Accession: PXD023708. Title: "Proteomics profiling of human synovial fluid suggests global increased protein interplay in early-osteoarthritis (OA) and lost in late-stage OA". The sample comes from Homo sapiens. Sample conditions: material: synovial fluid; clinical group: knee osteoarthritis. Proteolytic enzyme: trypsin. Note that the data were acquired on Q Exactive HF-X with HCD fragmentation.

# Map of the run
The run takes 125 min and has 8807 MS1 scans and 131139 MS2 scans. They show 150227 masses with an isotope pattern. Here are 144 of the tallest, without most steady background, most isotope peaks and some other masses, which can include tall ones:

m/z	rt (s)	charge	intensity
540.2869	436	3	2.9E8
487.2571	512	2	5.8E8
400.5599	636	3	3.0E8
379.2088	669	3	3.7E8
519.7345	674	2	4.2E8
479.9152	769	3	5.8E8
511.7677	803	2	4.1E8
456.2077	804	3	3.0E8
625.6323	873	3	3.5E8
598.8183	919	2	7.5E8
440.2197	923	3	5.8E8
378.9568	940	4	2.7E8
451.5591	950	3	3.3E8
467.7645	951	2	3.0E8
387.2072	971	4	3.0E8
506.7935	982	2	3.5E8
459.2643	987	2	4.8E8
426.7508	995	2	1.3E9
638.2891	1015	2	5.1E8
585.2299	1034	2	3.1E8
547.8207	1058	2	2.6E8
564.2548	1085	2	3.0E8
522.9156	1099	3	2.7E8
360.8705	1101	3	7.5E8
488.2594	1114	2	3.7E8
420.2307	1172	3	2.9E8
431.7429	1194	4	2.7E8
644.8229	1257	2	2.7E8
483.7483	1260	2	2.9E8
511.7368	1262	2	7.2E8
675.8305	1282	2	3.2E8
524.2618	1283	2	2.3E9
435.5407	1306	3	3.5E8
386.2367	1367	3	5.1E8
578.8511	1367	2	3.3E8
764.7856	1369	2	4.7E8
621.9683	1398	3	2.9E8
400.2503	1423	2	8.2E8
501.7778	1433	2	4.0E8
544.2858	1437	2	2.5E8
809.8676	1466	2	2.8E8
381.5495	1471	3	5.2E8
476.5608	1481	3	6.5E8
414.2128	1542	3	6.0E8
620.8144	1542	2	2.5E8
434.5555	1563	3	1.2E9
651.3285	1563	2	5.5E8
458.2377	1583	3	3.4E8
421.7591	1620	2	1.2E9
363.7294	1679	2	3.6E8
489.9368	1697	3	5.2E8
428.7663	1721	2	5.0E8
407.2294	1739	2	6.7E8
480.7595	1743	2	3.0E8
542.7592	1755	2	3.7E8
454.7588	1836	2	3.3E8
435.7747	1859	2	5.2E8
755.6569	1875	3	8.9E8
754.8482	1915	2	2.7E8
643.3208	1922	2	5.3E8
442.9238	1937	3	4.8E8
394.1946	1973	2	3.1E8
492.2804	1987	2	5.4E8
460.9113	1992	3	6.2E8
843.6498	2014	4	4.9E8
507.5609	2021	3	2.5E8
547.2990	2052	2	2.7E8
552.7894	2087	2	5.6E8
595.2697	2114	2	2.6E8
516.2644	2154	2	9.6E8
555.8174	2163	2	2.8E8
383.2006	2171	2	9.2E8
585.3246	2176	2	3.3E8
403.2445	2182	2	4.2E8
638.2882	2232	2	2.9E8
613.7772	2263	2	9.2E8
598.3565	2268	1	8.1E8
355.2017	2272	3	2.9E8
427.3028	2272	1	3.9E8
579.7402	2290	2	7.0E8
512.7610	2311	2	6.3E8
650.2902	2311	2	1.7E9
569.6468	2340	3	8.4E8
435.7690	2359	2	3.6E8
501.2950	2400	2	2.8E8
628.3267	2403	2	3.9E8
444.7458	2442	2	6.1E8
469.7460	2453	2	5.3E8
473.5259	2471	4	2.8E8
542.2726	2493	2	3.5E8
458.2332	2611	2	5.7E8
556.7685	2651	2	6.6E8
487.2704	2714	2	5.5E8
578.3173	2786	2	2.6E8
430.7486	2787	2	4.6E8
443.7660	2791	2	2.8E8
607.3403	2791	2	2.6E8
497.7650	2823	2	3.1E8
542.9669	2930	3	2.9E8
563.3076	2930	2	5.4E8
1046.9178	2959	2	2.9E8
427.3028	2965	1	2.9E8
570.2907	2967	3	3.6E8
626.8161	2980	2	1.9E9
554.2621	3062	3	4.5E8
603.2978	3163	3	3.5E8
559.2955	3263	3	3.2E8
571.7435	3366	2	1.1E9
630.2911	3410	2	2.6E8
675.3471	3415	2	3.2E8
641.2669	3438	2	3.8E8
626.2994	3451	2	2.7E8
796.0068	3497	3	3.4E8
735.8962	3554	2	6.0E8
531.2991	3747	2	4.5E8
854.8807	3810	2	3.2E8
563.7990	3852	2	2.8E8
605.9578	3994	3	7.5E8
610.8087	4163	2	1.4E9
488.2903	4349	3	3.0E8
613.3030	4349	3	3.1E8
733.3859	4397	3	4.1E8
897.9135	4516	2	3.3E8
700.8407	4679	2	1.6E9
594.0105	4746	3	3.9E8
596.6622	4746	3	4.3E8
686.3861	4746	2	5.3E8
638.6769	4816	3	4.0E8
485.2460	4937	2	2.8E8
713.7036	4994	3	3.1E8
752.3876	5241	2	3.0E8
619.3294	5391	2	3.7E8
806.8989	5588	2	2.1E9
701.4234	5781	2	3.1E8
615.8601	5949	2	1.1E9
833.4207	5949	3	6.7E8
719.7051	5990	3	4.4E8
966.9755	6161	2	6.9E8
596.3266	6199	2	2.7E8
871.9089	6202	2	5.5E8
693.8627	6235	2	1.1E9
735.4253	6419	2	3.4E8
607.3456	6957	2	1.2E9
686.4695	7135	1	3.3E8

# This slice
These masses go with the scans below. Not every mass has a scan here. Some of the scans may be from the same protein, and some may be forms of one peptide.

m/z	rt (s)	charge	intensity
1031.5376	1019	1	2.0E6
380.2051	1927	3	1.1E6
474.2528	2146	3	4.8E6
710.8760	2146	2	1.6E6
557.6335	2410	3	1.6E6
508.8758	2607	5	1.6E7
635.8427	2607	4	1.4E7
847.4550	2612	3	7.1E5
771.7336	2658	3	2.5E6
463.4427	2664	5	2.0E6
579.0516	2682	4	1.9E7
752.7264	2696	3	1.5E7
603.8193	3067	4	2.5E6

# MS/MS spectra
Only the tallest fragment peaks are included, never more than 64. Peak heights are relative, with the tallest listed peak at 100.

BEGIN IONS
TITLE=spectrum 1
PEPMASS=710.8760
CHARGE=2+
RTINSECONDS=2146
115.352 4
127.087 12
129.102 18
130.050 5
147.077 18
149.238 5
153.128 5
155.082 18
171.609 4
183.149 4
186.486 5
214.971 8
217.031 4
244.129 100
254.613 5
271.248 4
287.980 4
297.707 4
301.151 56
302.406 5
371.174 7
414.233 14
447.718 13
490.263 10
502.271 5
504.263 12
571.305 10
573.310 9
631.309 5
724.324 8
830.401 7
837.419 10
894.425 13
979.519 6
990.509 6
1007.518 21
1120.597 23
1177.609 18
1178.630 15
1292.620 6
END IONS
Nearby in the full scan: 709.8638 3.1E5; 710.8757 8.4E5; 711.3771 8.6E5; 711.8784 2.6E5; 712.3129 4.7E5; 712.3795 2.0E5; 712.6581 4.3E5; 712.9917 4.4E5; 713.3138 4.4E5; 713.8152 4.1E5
Best hit: KAEEEHLGILGPQ, 99%
Peak assignments: {"127.09": "internal GP-CO", "130.05": "y1-NH3", "147.08": "y1", "155.08": "internal GP", "244.13": "y2", "301.15": "y3", "414.23": "y4", "447.72": "b8²⁺", "504.26": "b9²⁺", "724.32": "b6", "837.42": "b7", "894.43": "b8", "979.52": "a9", "1007.52": "b9", "1120.60": "b10", "1177.61": "b11"}

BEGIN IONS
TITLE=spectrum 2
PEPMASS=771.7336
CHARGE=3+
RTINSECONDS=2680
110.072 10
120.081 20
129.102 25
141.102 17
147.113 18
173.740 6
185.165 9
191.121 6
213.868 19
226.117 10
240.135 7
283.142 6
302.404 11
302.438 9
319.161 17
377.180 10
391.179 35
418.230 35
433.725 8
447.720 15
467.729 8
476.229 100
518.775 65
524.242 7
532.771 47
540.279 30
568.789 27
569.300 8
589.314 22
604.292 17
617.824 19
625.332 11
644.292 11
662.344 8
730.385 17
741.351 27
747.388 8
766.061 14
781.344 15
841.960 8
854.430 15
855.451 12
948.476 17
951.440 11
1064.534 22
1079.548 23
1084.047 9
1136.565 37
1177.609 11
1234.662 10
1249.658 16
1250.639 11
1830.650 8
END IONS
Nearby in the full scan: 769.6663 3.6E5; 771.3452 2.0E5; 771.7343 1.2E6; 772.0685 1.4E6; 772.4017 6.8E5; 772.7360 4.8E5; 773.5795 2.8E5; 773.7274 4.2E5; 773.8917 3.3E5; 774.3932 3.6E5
Best hit: K(+57.02)AEEEHLGILGPQLHADVGDK, 25%; (+57.02)-KAEEEHLGILGPQLHADVGDK, 15%; KAEEE(+57.02)HLGILGPQLHADVGDK, 5%; KAEE(+57.02)EHLGILGPQLHADVGDK, 5%
Positional isomers that this scan does not fully resolve.
Peak assignments, taking the likeliest candidate: {"110.07": "Imm-H", "120.08": "b2-H2O²⁺", "129.10": "y1-H2O", "147.11": "y1", "226.12": "internal PQ", "240.14": "b2-NH3", "283.14": "internal GPQ", "319.16": "y3", "391.18": "b6²⁺", "418.23": "y4", "447.72": "b7²⁺", "476.23": "b8²⁺", "532.77": "b9²⁺", "540.28": "y10²⁺", "568.79": "y11²⁺", "589.31": "b10²⁺", "604.29": "y6", "617.82": "b11²⁺", "625.33": "y12²⁺", "644.29": "b5", "730.39": "b13²⁺", "741.35": "y7", "766.06": "parent-NH3³⁺", "781.34": "b6", "854.43": "y8", "855.45": "b15²⁺", "948.48": "b17²⁺", "951.44": "b8", "1064.53": "b9", "1079.55": "y10", "1084.05": "b20²⁺", "1136.57": "y11", "1177.61": "b10", "1234.66": "b11", "1249.66": "y12"}

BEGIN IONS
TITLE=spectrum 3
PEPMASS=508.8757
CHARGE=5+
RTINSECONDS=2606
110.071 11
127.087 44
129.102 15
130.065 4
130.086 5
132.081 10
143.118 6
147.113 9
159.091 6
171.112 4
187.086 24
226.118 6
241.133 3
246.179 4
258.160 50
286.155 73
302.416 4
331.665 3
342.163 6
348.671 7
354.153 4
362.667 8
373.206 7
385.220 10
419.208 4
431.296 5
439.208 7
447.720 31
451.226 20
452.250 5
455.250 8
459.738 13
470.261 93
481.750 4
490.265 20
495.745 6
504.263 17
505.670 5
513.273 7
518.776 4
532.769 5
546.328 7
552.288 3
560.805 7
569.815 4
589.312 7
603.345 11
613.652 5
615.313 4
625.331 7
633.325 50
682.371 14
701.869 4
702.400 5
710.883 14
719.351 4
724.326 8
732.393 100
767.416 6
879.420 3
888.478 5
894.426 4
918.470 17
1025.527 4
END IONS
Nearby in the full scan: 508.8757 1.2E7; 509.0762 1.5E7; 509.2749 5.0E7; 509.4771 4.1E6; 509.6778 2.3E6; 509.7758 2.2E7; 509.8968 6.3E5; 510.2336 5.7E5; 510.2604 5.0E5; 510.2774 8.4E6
Relative to scan 1, this peptide measures about 1119.60 Da heavier. Recurring here: scan 1's b6, b8, b8²⁺ and b9²⁺.
Best hit: KAEEEHLGILGPQLHADVGDK(+57.02)VK, 90%
Peak assignments: {"110.07": "Imm-H", "129.10": "y1-H2O", "130.09": "y1-NH3", "147.11": "y1", "246.18": "y2", "354.15": "b6-NH3²⁺", "362.67": "b6²⁺", "419.21": "b7²⁺", "431.30": "y3", "439.21": "b8-NH3²⁺", "447.72": "b8²⁺", "455.25": "y12³⁺", "495.75": "b9-NH3²⁺", "504.26": "b9²⁺", "513.27": "y9²⁺", "546.33": "y4", "552.29": "b10-NH3²⁺", "560.81": "b10²⁺", "569.82": "y10²⁺", "589.31": "b11²⁺", "603.35": "y5", "613.65": "b17³⁺", "625.33": "y11-NH3²⁺", "682.37": "y12²⁺", "701.87": "b13²⁺", "710.88": "y13²⁺", "724.33": "b6", "767.42": "y14²⁺", "888.48": "y8", "894.43": "b8", "1025.53": "y9"}

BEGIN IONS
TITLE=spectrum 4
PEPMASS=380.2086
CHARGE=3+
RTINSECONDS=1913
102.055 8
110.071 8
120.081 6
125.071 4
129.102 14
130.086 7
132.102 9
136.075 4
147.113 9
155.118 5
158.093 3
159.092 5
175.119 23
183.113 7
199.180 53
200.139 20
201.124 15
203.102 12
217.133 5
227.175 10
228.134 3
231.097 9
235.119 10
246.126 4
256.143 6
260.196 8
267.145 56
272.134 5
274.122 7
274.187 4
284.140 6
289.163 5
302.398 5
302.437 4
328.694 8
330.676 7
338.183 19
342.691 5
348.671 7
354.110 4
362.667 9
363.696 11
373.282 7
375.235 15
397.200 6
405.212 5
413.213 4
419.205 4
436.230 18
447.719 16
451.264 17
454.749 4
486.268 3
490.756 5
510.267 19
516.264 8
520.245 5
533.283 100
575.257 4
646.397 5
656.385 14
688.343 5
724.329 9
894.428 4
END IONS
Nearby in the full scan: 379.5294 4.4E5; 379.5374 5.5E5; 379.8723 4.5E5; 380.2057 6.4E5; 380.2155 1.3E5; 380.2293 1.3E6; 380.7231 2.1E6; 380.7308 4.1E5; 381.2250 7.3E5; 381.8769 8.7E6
Against scan 1, this peptide measures about 282.13 Da lighter. Shared peaks include that scan's b6, b8 and b8²⁺. Moved by the same mass: scan 1's y4 to 132.10 (y1 here).
Best hit: KAEEEHLGIL, 75%
Peak assignments: {"102.06": "Imm-E", "110.07": "Imm-H", "132.10": "y1", "183.11": "b2-NH3", "200.14": "b2", "227.18": "y2-H2O", "362.67": "b6²⁺", "419.21": "b7²⁺", "447.72": "b8²⁺", "724.33": "b6", "894.43": "b8"}

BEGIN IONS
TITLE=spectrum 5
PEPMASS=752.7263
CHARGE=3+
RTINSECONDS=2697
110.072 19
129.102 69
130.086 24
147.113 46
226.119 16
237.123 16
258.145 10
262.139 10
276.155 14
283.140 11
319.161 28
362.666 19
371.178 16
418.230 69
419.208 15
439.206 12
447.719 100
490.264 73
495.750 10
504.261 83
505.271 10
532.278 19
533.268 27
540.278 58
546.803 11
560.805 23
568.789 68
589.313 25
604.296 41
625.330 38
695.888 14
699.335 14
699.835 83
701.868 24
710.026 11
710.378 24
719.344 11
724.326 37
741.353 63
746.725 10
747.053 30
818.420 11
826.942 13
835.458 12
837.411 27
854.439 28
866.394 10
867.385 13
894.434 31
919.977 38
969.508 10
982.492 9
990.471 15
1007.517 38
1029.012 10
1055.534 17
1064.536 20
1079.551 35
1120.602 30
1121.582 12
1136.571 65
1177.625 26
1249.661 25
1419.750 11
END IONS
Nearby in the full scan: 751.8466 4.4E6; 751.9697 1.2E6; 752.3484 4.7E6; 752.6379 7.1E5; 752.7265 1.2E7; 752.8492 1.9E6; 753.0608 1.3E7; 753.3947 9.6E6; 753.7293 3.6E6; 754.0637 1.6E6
Relative to scan 3, the neutral mass is about 284.19 Da lighter. The peaks in common include scan 3's b7²⁺, b8, b8²⁺, b9²⁺, b10²⁺, b11²⁺, b13²⁺ and y1. Moved by the same mass, divided by the ion's charge: that scan's y4 to 262.14 (y2 here), y5 to 319.16 (y3 here), y8 to 604.30 (y6 here), y9 to 741.35 (y7 here), y9²⁺ to 371.18 (y7²⁺ here).
Best hit: KAEEEHLGILGPQLHADVGDK, 99%
Peak assignments: {"110.07": "Imm-H", "129.10": "y1-H2O", "130.09": "y1-NH3", "147.11": "y1", "226.12": "internal PQ", "262.14": "y2", "283.14": "internal GPQ", "319.16": "y3", "362.67": "b6²⁺", "371.18": "y7²⁺", "418.23": "y4", "419.21": "b7²⁺", "439.21": "b8-NH3²⁺", "447.72": "b8²⁺", "495.75": "b9-NH3²⁺", "504.26": "b9²⁺", "540.28": "y10²⁺", "560.81": "b10²⁺", "568.79": "y11²⁺", "589.31": "b11²⁺", "604.30": "y6", "625.33": "y12²⁺", "701.87": "b13²⁺", "710.03": "y20³⁺", "710.38": "y14²⁺", "724.33": "b6", "741.35": "y7", "746.73": "parent-H2O³⁺", "747.05": "parent-NH3³⁺", "818.42": "b15-NH3²⁺", "826.94": "b15²⁺", "835.46": "y16²⁺", "837.41": "b7", "854.44": "y8", "894.43": "b8", "919.98": "b17²⁺", "969.51": "b18²⁺", "982.49": "y9", "1007.52": "b9", "1029.01": "y19²⁺", "1055.53": "b20²⁺", "1064.54": "y20²⁺", "1079.55": "y10", "1120.60": "b10", "1136.57": "y11", "1177.63": "b11", "1249.66": "y12", "1419.75": "y14"}

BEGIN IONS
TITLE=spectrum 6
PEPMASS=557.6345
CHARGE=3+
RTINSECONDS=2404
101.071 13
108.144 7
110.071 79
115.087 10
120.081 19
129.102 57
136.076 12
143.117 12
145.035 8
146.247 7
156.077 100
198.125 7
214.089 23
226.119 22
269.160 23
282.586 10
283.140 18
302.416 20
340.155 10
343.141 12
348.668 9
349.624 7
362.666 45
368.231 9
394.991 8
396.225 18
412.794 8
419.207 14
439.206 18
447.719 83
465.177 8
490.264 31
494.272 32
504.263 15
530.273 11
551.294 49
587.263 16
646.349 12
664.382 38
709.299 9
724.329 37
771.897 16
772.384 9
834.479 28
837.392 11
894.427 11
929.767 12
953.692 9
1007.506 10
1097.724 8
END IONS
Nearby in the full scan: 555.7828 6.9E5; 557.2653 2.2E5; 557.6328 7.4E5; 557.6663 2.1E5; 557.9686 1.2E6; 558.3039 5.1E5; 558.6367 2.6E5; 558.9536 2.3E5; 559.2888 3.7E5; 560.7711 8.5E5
Compared with scan 1, the neutral mass is about 250.14 Da heavier. Recurring here: scan 1's b6, b8, b8²⁺, b9 and b9²⁺. Moved by the same mass: scan 1's y2 to 494.27 (y4 here), y3 to 551.29 (y5 here), y4 to 664.38 (y6 here).
Best hit: KAEEEHLGILGPQLH, 99%
Peak assignments: {"101.07": "Imm-Q", "110.07": "Imm-H", "156.08": "y1", "198.13": "internal PQ-CO", "226.12": "internal PQ", "269.16": "y2", "283.14": "internal GPQ", "362.67": "b6²⁺", "396.23": "internal LGPQ", "419.21": "b7²⁺", "439.21": "b8-NH3²⁺", "447.72": "b8²⁺", "494.27": "y4", "504.26": "b9²⁺", "551.29": "y5", "587.26": "b5", "664.38": "y6", "724.33": "b6", "771.90": "y14²⁺", "834.48": "y8", "894.43": "b8", "1007.51": "b9"}

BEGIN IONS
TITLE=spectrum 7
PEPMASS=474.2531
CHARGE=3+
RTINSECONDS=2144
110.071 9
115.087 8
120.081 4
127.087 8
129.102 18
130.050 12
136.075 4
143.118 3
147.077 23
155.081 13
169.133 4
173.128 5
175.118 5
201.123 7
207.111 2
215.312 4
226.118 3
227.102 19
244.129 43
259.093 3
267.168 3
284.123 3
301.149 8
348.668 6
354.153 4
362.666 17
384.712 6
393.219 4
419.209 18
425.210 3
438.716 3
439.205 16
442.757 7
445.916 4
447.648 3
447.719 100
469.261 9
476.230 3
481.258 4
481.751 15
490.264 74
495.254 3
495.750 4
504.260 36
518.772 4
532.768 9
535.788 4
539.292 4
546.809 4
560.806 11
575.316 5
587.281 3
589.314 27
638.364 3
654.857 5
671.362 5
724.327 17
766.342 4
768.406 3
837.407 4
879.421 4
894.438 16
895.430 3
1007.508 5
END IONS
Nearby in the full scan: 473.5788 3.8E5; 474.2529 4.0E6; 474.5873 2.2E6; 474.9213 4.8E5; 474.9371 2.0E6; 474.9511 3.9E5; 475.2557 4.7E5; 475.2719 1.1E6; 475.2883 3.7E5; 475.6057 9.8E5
Same neutral mass as scan 1, at another charge and at about the same time. Recurring here: scan 1's b7, b8, b8²⁺, b9, b9²⁺, y1, y2 and y3.
Best hit: KAEEEHLGILGPQ, 99%
Peak assignments: {"110.07": "Imm-H", "127.09": "internal GP-CO", "130.05": "y1-NH3", "147.08": "y1", "155.08": "internal GP", "226.12": "y2-H2O", "227.10": "y2-NH3", "244.13": "y2", "259.09": "internal EE", "284.12": "y3-NH3", "301.15": "y3", "354.15": "b6-NH3²⁺", "362.67": "b6²⁺", "419.21": "b7²⁺", "438.72": "b8-H2O²⁺", "439.21": "b8-NH3²⁺", "447.72": "b8²⁺", "495.25": "b9-H2O²⁺", "495.75": "b9-NH3²⁺", "504.26": "b9²⁺", "560.81": "b10²⁺", "589.31": "b11²⁺", "724.33": "b6", "837.41": "b7", "894.44": "b8", "1007.51": "b9"}

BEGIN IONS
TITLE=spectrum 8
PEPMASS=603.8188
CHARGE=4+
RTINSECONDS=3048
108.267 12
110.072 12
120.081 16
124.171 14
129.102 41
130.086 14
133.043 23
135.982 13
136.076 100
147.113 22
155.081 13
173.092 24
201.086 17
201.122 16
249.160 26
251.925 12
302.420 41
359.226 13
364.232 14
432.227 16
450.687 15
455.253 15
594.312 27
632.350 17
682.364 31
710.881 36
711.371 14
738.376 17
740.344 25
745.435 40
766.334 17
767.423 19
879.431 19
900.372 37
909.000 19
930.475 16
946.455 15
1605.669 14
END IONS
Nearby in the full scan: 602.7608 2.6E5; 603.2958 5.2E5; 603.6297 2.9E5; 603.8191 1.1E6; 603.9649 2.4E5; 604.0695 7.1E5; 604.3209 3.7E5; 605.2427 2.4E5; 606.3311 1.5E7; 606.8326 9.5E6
Best hit: AEEEHLGILGPQLHADVGDK(+57.02)VK, 20%; AEEEHLGILGPQLH(+57.02)ADVGDKVK, 15%
Positional isomers that this scan does not fully resolve.
Peak assignments, taking the likeliest candidate: {"110.07": "Imm-H", "129.10": "y1-H2O", "130.09": "y1-NH3", "147.11": "y1", "173.09": "a2", "201.09": "b2", "455.25": "y12³⁺", "682.36": "y12²⁺", "710.88": "y13²⁺", "766.33": "b7", "767.42": "y14²⁺", "879.43": "b8", "909.00": "y17²⁺"}

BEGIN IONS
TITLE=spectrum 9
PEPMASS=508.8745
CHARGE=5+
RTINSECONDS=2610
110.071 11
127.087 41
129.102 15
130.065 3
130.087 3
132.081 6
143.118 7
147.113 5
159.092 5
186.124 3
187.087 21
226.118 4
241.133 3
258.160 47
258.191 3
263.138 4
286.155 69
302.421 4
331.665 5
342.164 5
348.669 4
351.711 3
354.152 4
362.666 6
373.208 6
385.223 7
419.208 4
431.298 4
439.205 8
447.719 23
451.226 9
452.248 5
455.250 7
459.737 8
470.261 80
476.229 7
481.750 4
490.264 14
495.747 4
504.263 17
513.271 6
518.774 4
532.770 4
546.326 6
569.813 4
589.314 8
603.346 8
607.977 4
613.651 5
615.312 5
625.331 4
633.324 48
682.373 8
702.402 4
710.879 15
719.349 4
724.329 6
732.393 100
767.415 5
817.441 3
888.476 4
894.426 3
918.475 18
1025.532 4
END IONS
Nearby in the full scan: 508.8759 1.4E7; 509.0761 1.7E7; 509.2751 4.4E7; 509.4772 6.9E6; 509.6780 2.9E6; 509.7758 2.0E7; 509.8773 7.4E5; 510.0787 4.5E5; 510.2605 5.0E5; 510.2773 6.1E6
The same precursor as scan 3 and at about the same time. Shared peaks include scan 3's y8, y9, y9²⁺, y10²⁺, y12²⁺, y12³⁺, y13²⁺ and y14²⁺.
Best hit: KAEEEHLGILGPQLHADVGDK(+57.02)VK, 70%
Peak assignments: {"110.07": "Imm-H", "129.10": "y1-H2O", "130.09": "y1-NH3", "147.11": "y1", "351.71": "y6²⁺", "354.15": "b6-NH3²⁺", "362.67": "b6²⁺", "419.21": "b7²⁺", "431.30": "y3", "439.21": "b8-NH3²⁺", "447.72": "b8²⁺", "455.25": "y12³⁺", "495.75": "b9-NH3²⁺", "504.26": "b9²⁺", "513.27": "y9²⁺", "546.33": "y4", "569.81": "y10²⁺", "589.31": "b11²⁺", "603.35": "y5", "613.65": "b17³⁺", "625.33": "y11-NH3²⁺", "682.37": "y12²⁺", "710.88": "y13²⁺", "724.33": "b6", "767.42": "y14²⁺", "817.44": "y7", "888.48": "y8", "894.43": "b8", "1025.53": "y9"}

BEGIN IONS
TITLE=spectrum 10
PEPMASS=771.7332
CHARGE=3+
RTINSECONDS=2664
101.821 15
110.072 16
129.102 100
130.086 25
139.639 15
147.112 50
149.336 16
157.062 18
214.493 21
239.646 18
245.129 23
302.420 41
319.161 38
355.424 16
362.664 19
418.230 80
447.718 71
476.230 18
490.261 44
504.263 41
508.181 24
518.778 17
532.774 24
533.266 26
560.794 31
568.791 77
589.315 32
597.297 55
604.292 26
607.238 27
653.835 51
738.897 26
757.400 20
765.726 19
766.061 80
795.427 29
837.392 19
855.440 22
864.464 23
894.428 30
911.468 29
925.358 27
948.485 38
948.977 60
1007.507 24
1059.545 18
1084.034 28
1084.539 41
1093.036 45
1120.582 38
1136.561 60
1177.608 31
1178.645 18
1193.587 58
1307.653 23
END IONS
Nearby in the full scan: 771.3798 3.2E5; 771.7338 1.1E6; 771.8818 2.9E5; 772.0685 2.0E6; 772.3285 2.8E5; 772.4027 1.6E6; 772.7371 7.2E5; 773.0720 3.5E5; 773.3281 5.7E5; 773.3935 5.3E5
Relative to scan 5, this peptide measures about 57.02 Da heavier. Shared peaks include that scan's b10, b10²⁺, b11, b11²⁺, y1, y3, y4 and y6. Moved by the same mass, divided by the ion's charge: scan 5's b15²⁺ to 855.44, b17²⁺ to 948.49, b20²⁺ to 1084.03, y8 to 911.47, y10 to 1136.56.
Best hit: KAEEEHLGILGPQLH(+57.02)ADVGDK, 70%
Peak assignments: {"110.07": "Imm-H", "129.10": "y1-H2O", "130.09": "y1-NH3", "147.11": "y1", "319.16": "y3", "362.66": "b6²⁺", "418.23": "y4", "447.72": "b8²⁺", "504.26": "b9²⁺", "533.27": "y5", "560.79": "b10²⁺", "568.79": "y10²⁺", "589.32": "b11²⁺", "597.30": "y11²⁺", "604.29": "y6", "653.84": "y12²⁺", "738.90": "y14²⁺", "765.73": "parent-H2O³⁺", "766.06": "parent-NH3³⁺", "795.43": "y15²⁺", "855.44": "b15²⁺", "894.43": "b8", "911.47": "y8", "948.49": "b17²⁺", "1007.51": "b9", "1084.03": "b20²⁺", "1084.54": "y20-NH3²⁺", "1093.04": "y20²⁺", "1120.58": "b10", "1136.56": "y10", "1177.61": "b11", "1193.59": "y11"}

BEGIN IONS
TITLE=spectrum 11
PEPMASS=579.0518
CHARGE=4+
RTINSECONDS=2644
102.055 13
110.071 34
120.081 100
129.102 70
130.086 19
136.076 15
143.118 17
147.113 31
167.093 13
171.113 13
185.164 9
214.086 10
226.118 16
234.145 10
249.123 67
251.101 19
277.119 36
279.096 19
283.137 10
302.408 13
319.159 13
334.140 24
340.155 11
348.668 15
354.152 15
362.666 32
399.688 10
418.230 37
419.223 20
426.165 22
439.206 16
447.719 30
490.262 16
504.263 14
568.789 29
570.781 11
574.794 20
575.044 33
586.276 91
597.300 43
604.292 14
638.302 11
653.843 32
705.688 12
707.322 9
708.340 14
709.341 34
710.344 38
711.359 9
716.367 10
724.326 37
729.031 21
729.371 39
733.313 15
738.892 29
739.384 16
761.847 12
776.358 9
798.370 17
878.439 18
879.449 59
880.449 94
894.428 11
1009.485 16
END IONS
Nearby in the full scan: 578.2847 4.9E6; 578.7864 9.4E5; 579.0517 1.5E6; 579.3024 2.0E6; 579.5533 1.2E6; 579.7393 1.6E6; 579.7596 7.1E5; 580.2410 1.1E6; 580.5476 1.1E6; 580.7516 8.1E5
Relative to scan 5, the neutral mass is about 57.02 Da heavier. Shared peaks include scan 5's b6²⁺, b8, b8²⁺, b9²⁺, y1, y3, y4 and y6. Shifted by that mass, divided by the ion's charge: that scan's y7 to 798.37, y7²⁺ to 399.69, y10²⁺ to 568.79, y11²⁺ to 597.30, y12²⁺ to 653.84.
Best hit: KAEEEHLGILGPQLH(+57.02)ADVGDK, 90%
Peak assignments: {"102.06": "Imm-E", "110.07": "Imm-H", "129.10": "y1-H2O", "130.09": "y1-NH3", "147.11": "y1", "283.14": "internal GPQ", "319.16": "y3", "354.15": "b6-NH3²⁺", "362.67": "b6²⁺", "399.69": "y7²⁺", "418.23": "y4", "439.21": "b8-NH3²⁺", "447.72": "b8²⁺", "504.26": "b9²⁺", "568.79": "y10²⁺", "574.79": "parent-NH3⁴⁺", "575.04": "parent-NH3⁴⁺ M+1", "586.28": "y6-H2O", "597.30": "y11²⁺", "604.29": "y6", "653.84": "y12²⁺", "724.33": "b6", "729.03": "y20³⁺", "729.37": "y20³⁺ M+1", "738.89": "y14²⁺", "798.37": "y7", "894.43": "b8"}

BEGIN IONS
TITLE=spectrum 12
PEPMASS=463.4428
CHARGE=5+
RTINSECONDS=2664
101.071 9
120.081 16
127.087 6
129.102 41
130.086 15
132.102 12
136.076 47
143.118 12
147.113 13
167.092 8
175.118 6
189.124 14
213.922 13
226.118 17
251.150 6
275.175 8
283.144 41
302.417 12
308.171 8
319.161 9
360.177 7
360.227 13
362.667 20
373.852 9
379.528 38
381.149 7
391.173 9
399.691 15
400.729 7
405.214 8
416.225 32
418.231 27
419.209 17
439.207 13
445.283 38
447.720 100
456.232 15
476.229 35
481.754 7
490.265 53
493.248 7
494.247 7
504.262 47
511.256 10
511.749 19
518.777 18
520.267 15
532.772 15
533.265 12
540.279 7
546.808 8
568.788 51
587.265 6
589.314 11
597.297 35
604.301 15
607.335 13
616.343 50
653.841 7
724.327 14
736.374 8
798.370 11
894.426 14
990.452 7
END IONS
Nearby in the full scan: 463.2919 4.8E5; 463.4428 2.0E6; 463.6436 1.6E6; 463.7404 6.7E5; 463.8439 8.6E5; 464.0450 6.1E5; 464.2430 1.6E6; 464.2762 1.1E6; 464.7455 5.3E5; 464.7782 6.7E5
Same neutral mass as scan 11, in a different charge state and at about the same time. Shared peaks include scan 11's y3, y4, y6, y7, y7²⁺, y10²⁺, y11²⁺ and y12²⁺.
Best hit: KAEEEHLGILGPQLH(+57.02)ADVGDK, 90%
Peak assignments: {"101.07": "Imm-Q", "129.10": "y1-H2O", "130.09": "y1-NH3", "147.11": "y1", "226.12": "internal PQ", "251.15": "internal HL", "308.17": "internal LH(+57.02)", "319.16": "y3", "362.67": "b6²⁺", "379.53": "y10³⁺", "381.15": "internal H(+57.02)AD", "391.17": "y7-NH3²⁺", "399.69": "y7²⁺", "418.23": "y4", "419.21": "b7²⁺", "439.21": "b8-NH3²⁺", "447.72": "b8²⁺", "456.23": "y8²⁺", "504.26": "b9²⁺", "511.26": "y9-H2O²⁺", "511.75": "y9-NH3²⁺", "520.27": "y9²⁺", "568.79": "y10²⁺", "587.27": "b5", "589.31": "b11²⁺", "597.30": "y11²⁺", "604.30": "y6", "653.84": "y12²⁺", "724.33": "b6", "798.37": "y7", "894.43": "b8"}

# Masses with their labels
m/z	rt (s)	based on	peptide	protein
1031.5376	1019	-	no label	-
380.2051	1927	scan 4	KAEEEHLGIL (uncertain)	CP, if the peptide is right
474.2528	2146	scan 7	KAEEEHLGILGPQ	CP
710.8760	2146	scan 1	KAEEEHLGILGPQ	CP
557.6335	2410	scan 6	KAEEEHLGILGPQLH	CP
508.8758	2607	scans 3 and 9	KAEEEHLGILGPQLHADVGDK(+57.02)VK	CP
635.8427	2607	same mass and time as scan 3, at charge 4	KAEEEHLGILGPQLHADVGDK(+57.02)VK	CP
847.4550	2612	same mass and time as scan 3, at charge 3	KAEEEHLGILGPQLHADVGDK(+57.02)VK	CP
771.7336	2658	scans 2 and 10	KAEEEHLGILGPQLH(+57.02)ADVGDK (uncertain)	CP, if the peptide is right
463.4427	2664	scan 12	KAEEEHLGILGPQLH(+57.02)ADVGDK	CP
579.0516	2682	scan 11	KAEEEHLGILGPQLH(+57.02)ADVGDK	CP
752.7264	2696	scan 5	KAEEEHLGILGPQLHADVGDK	CP
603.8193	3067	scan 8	AEEEHLGILGPQLHADVGDK(+57.02)VK (only a guess)	CP, if the peptide is right

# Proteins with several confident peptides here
- Scans 1, 3, 5, 6, 7, 11 and 12: 4 peptides of Ceruloplasmin (CP, P00450). These scans cover residues 799-821 of its 1065 residues. Scans 2, 4, 8, 9 and 10 may belong here too.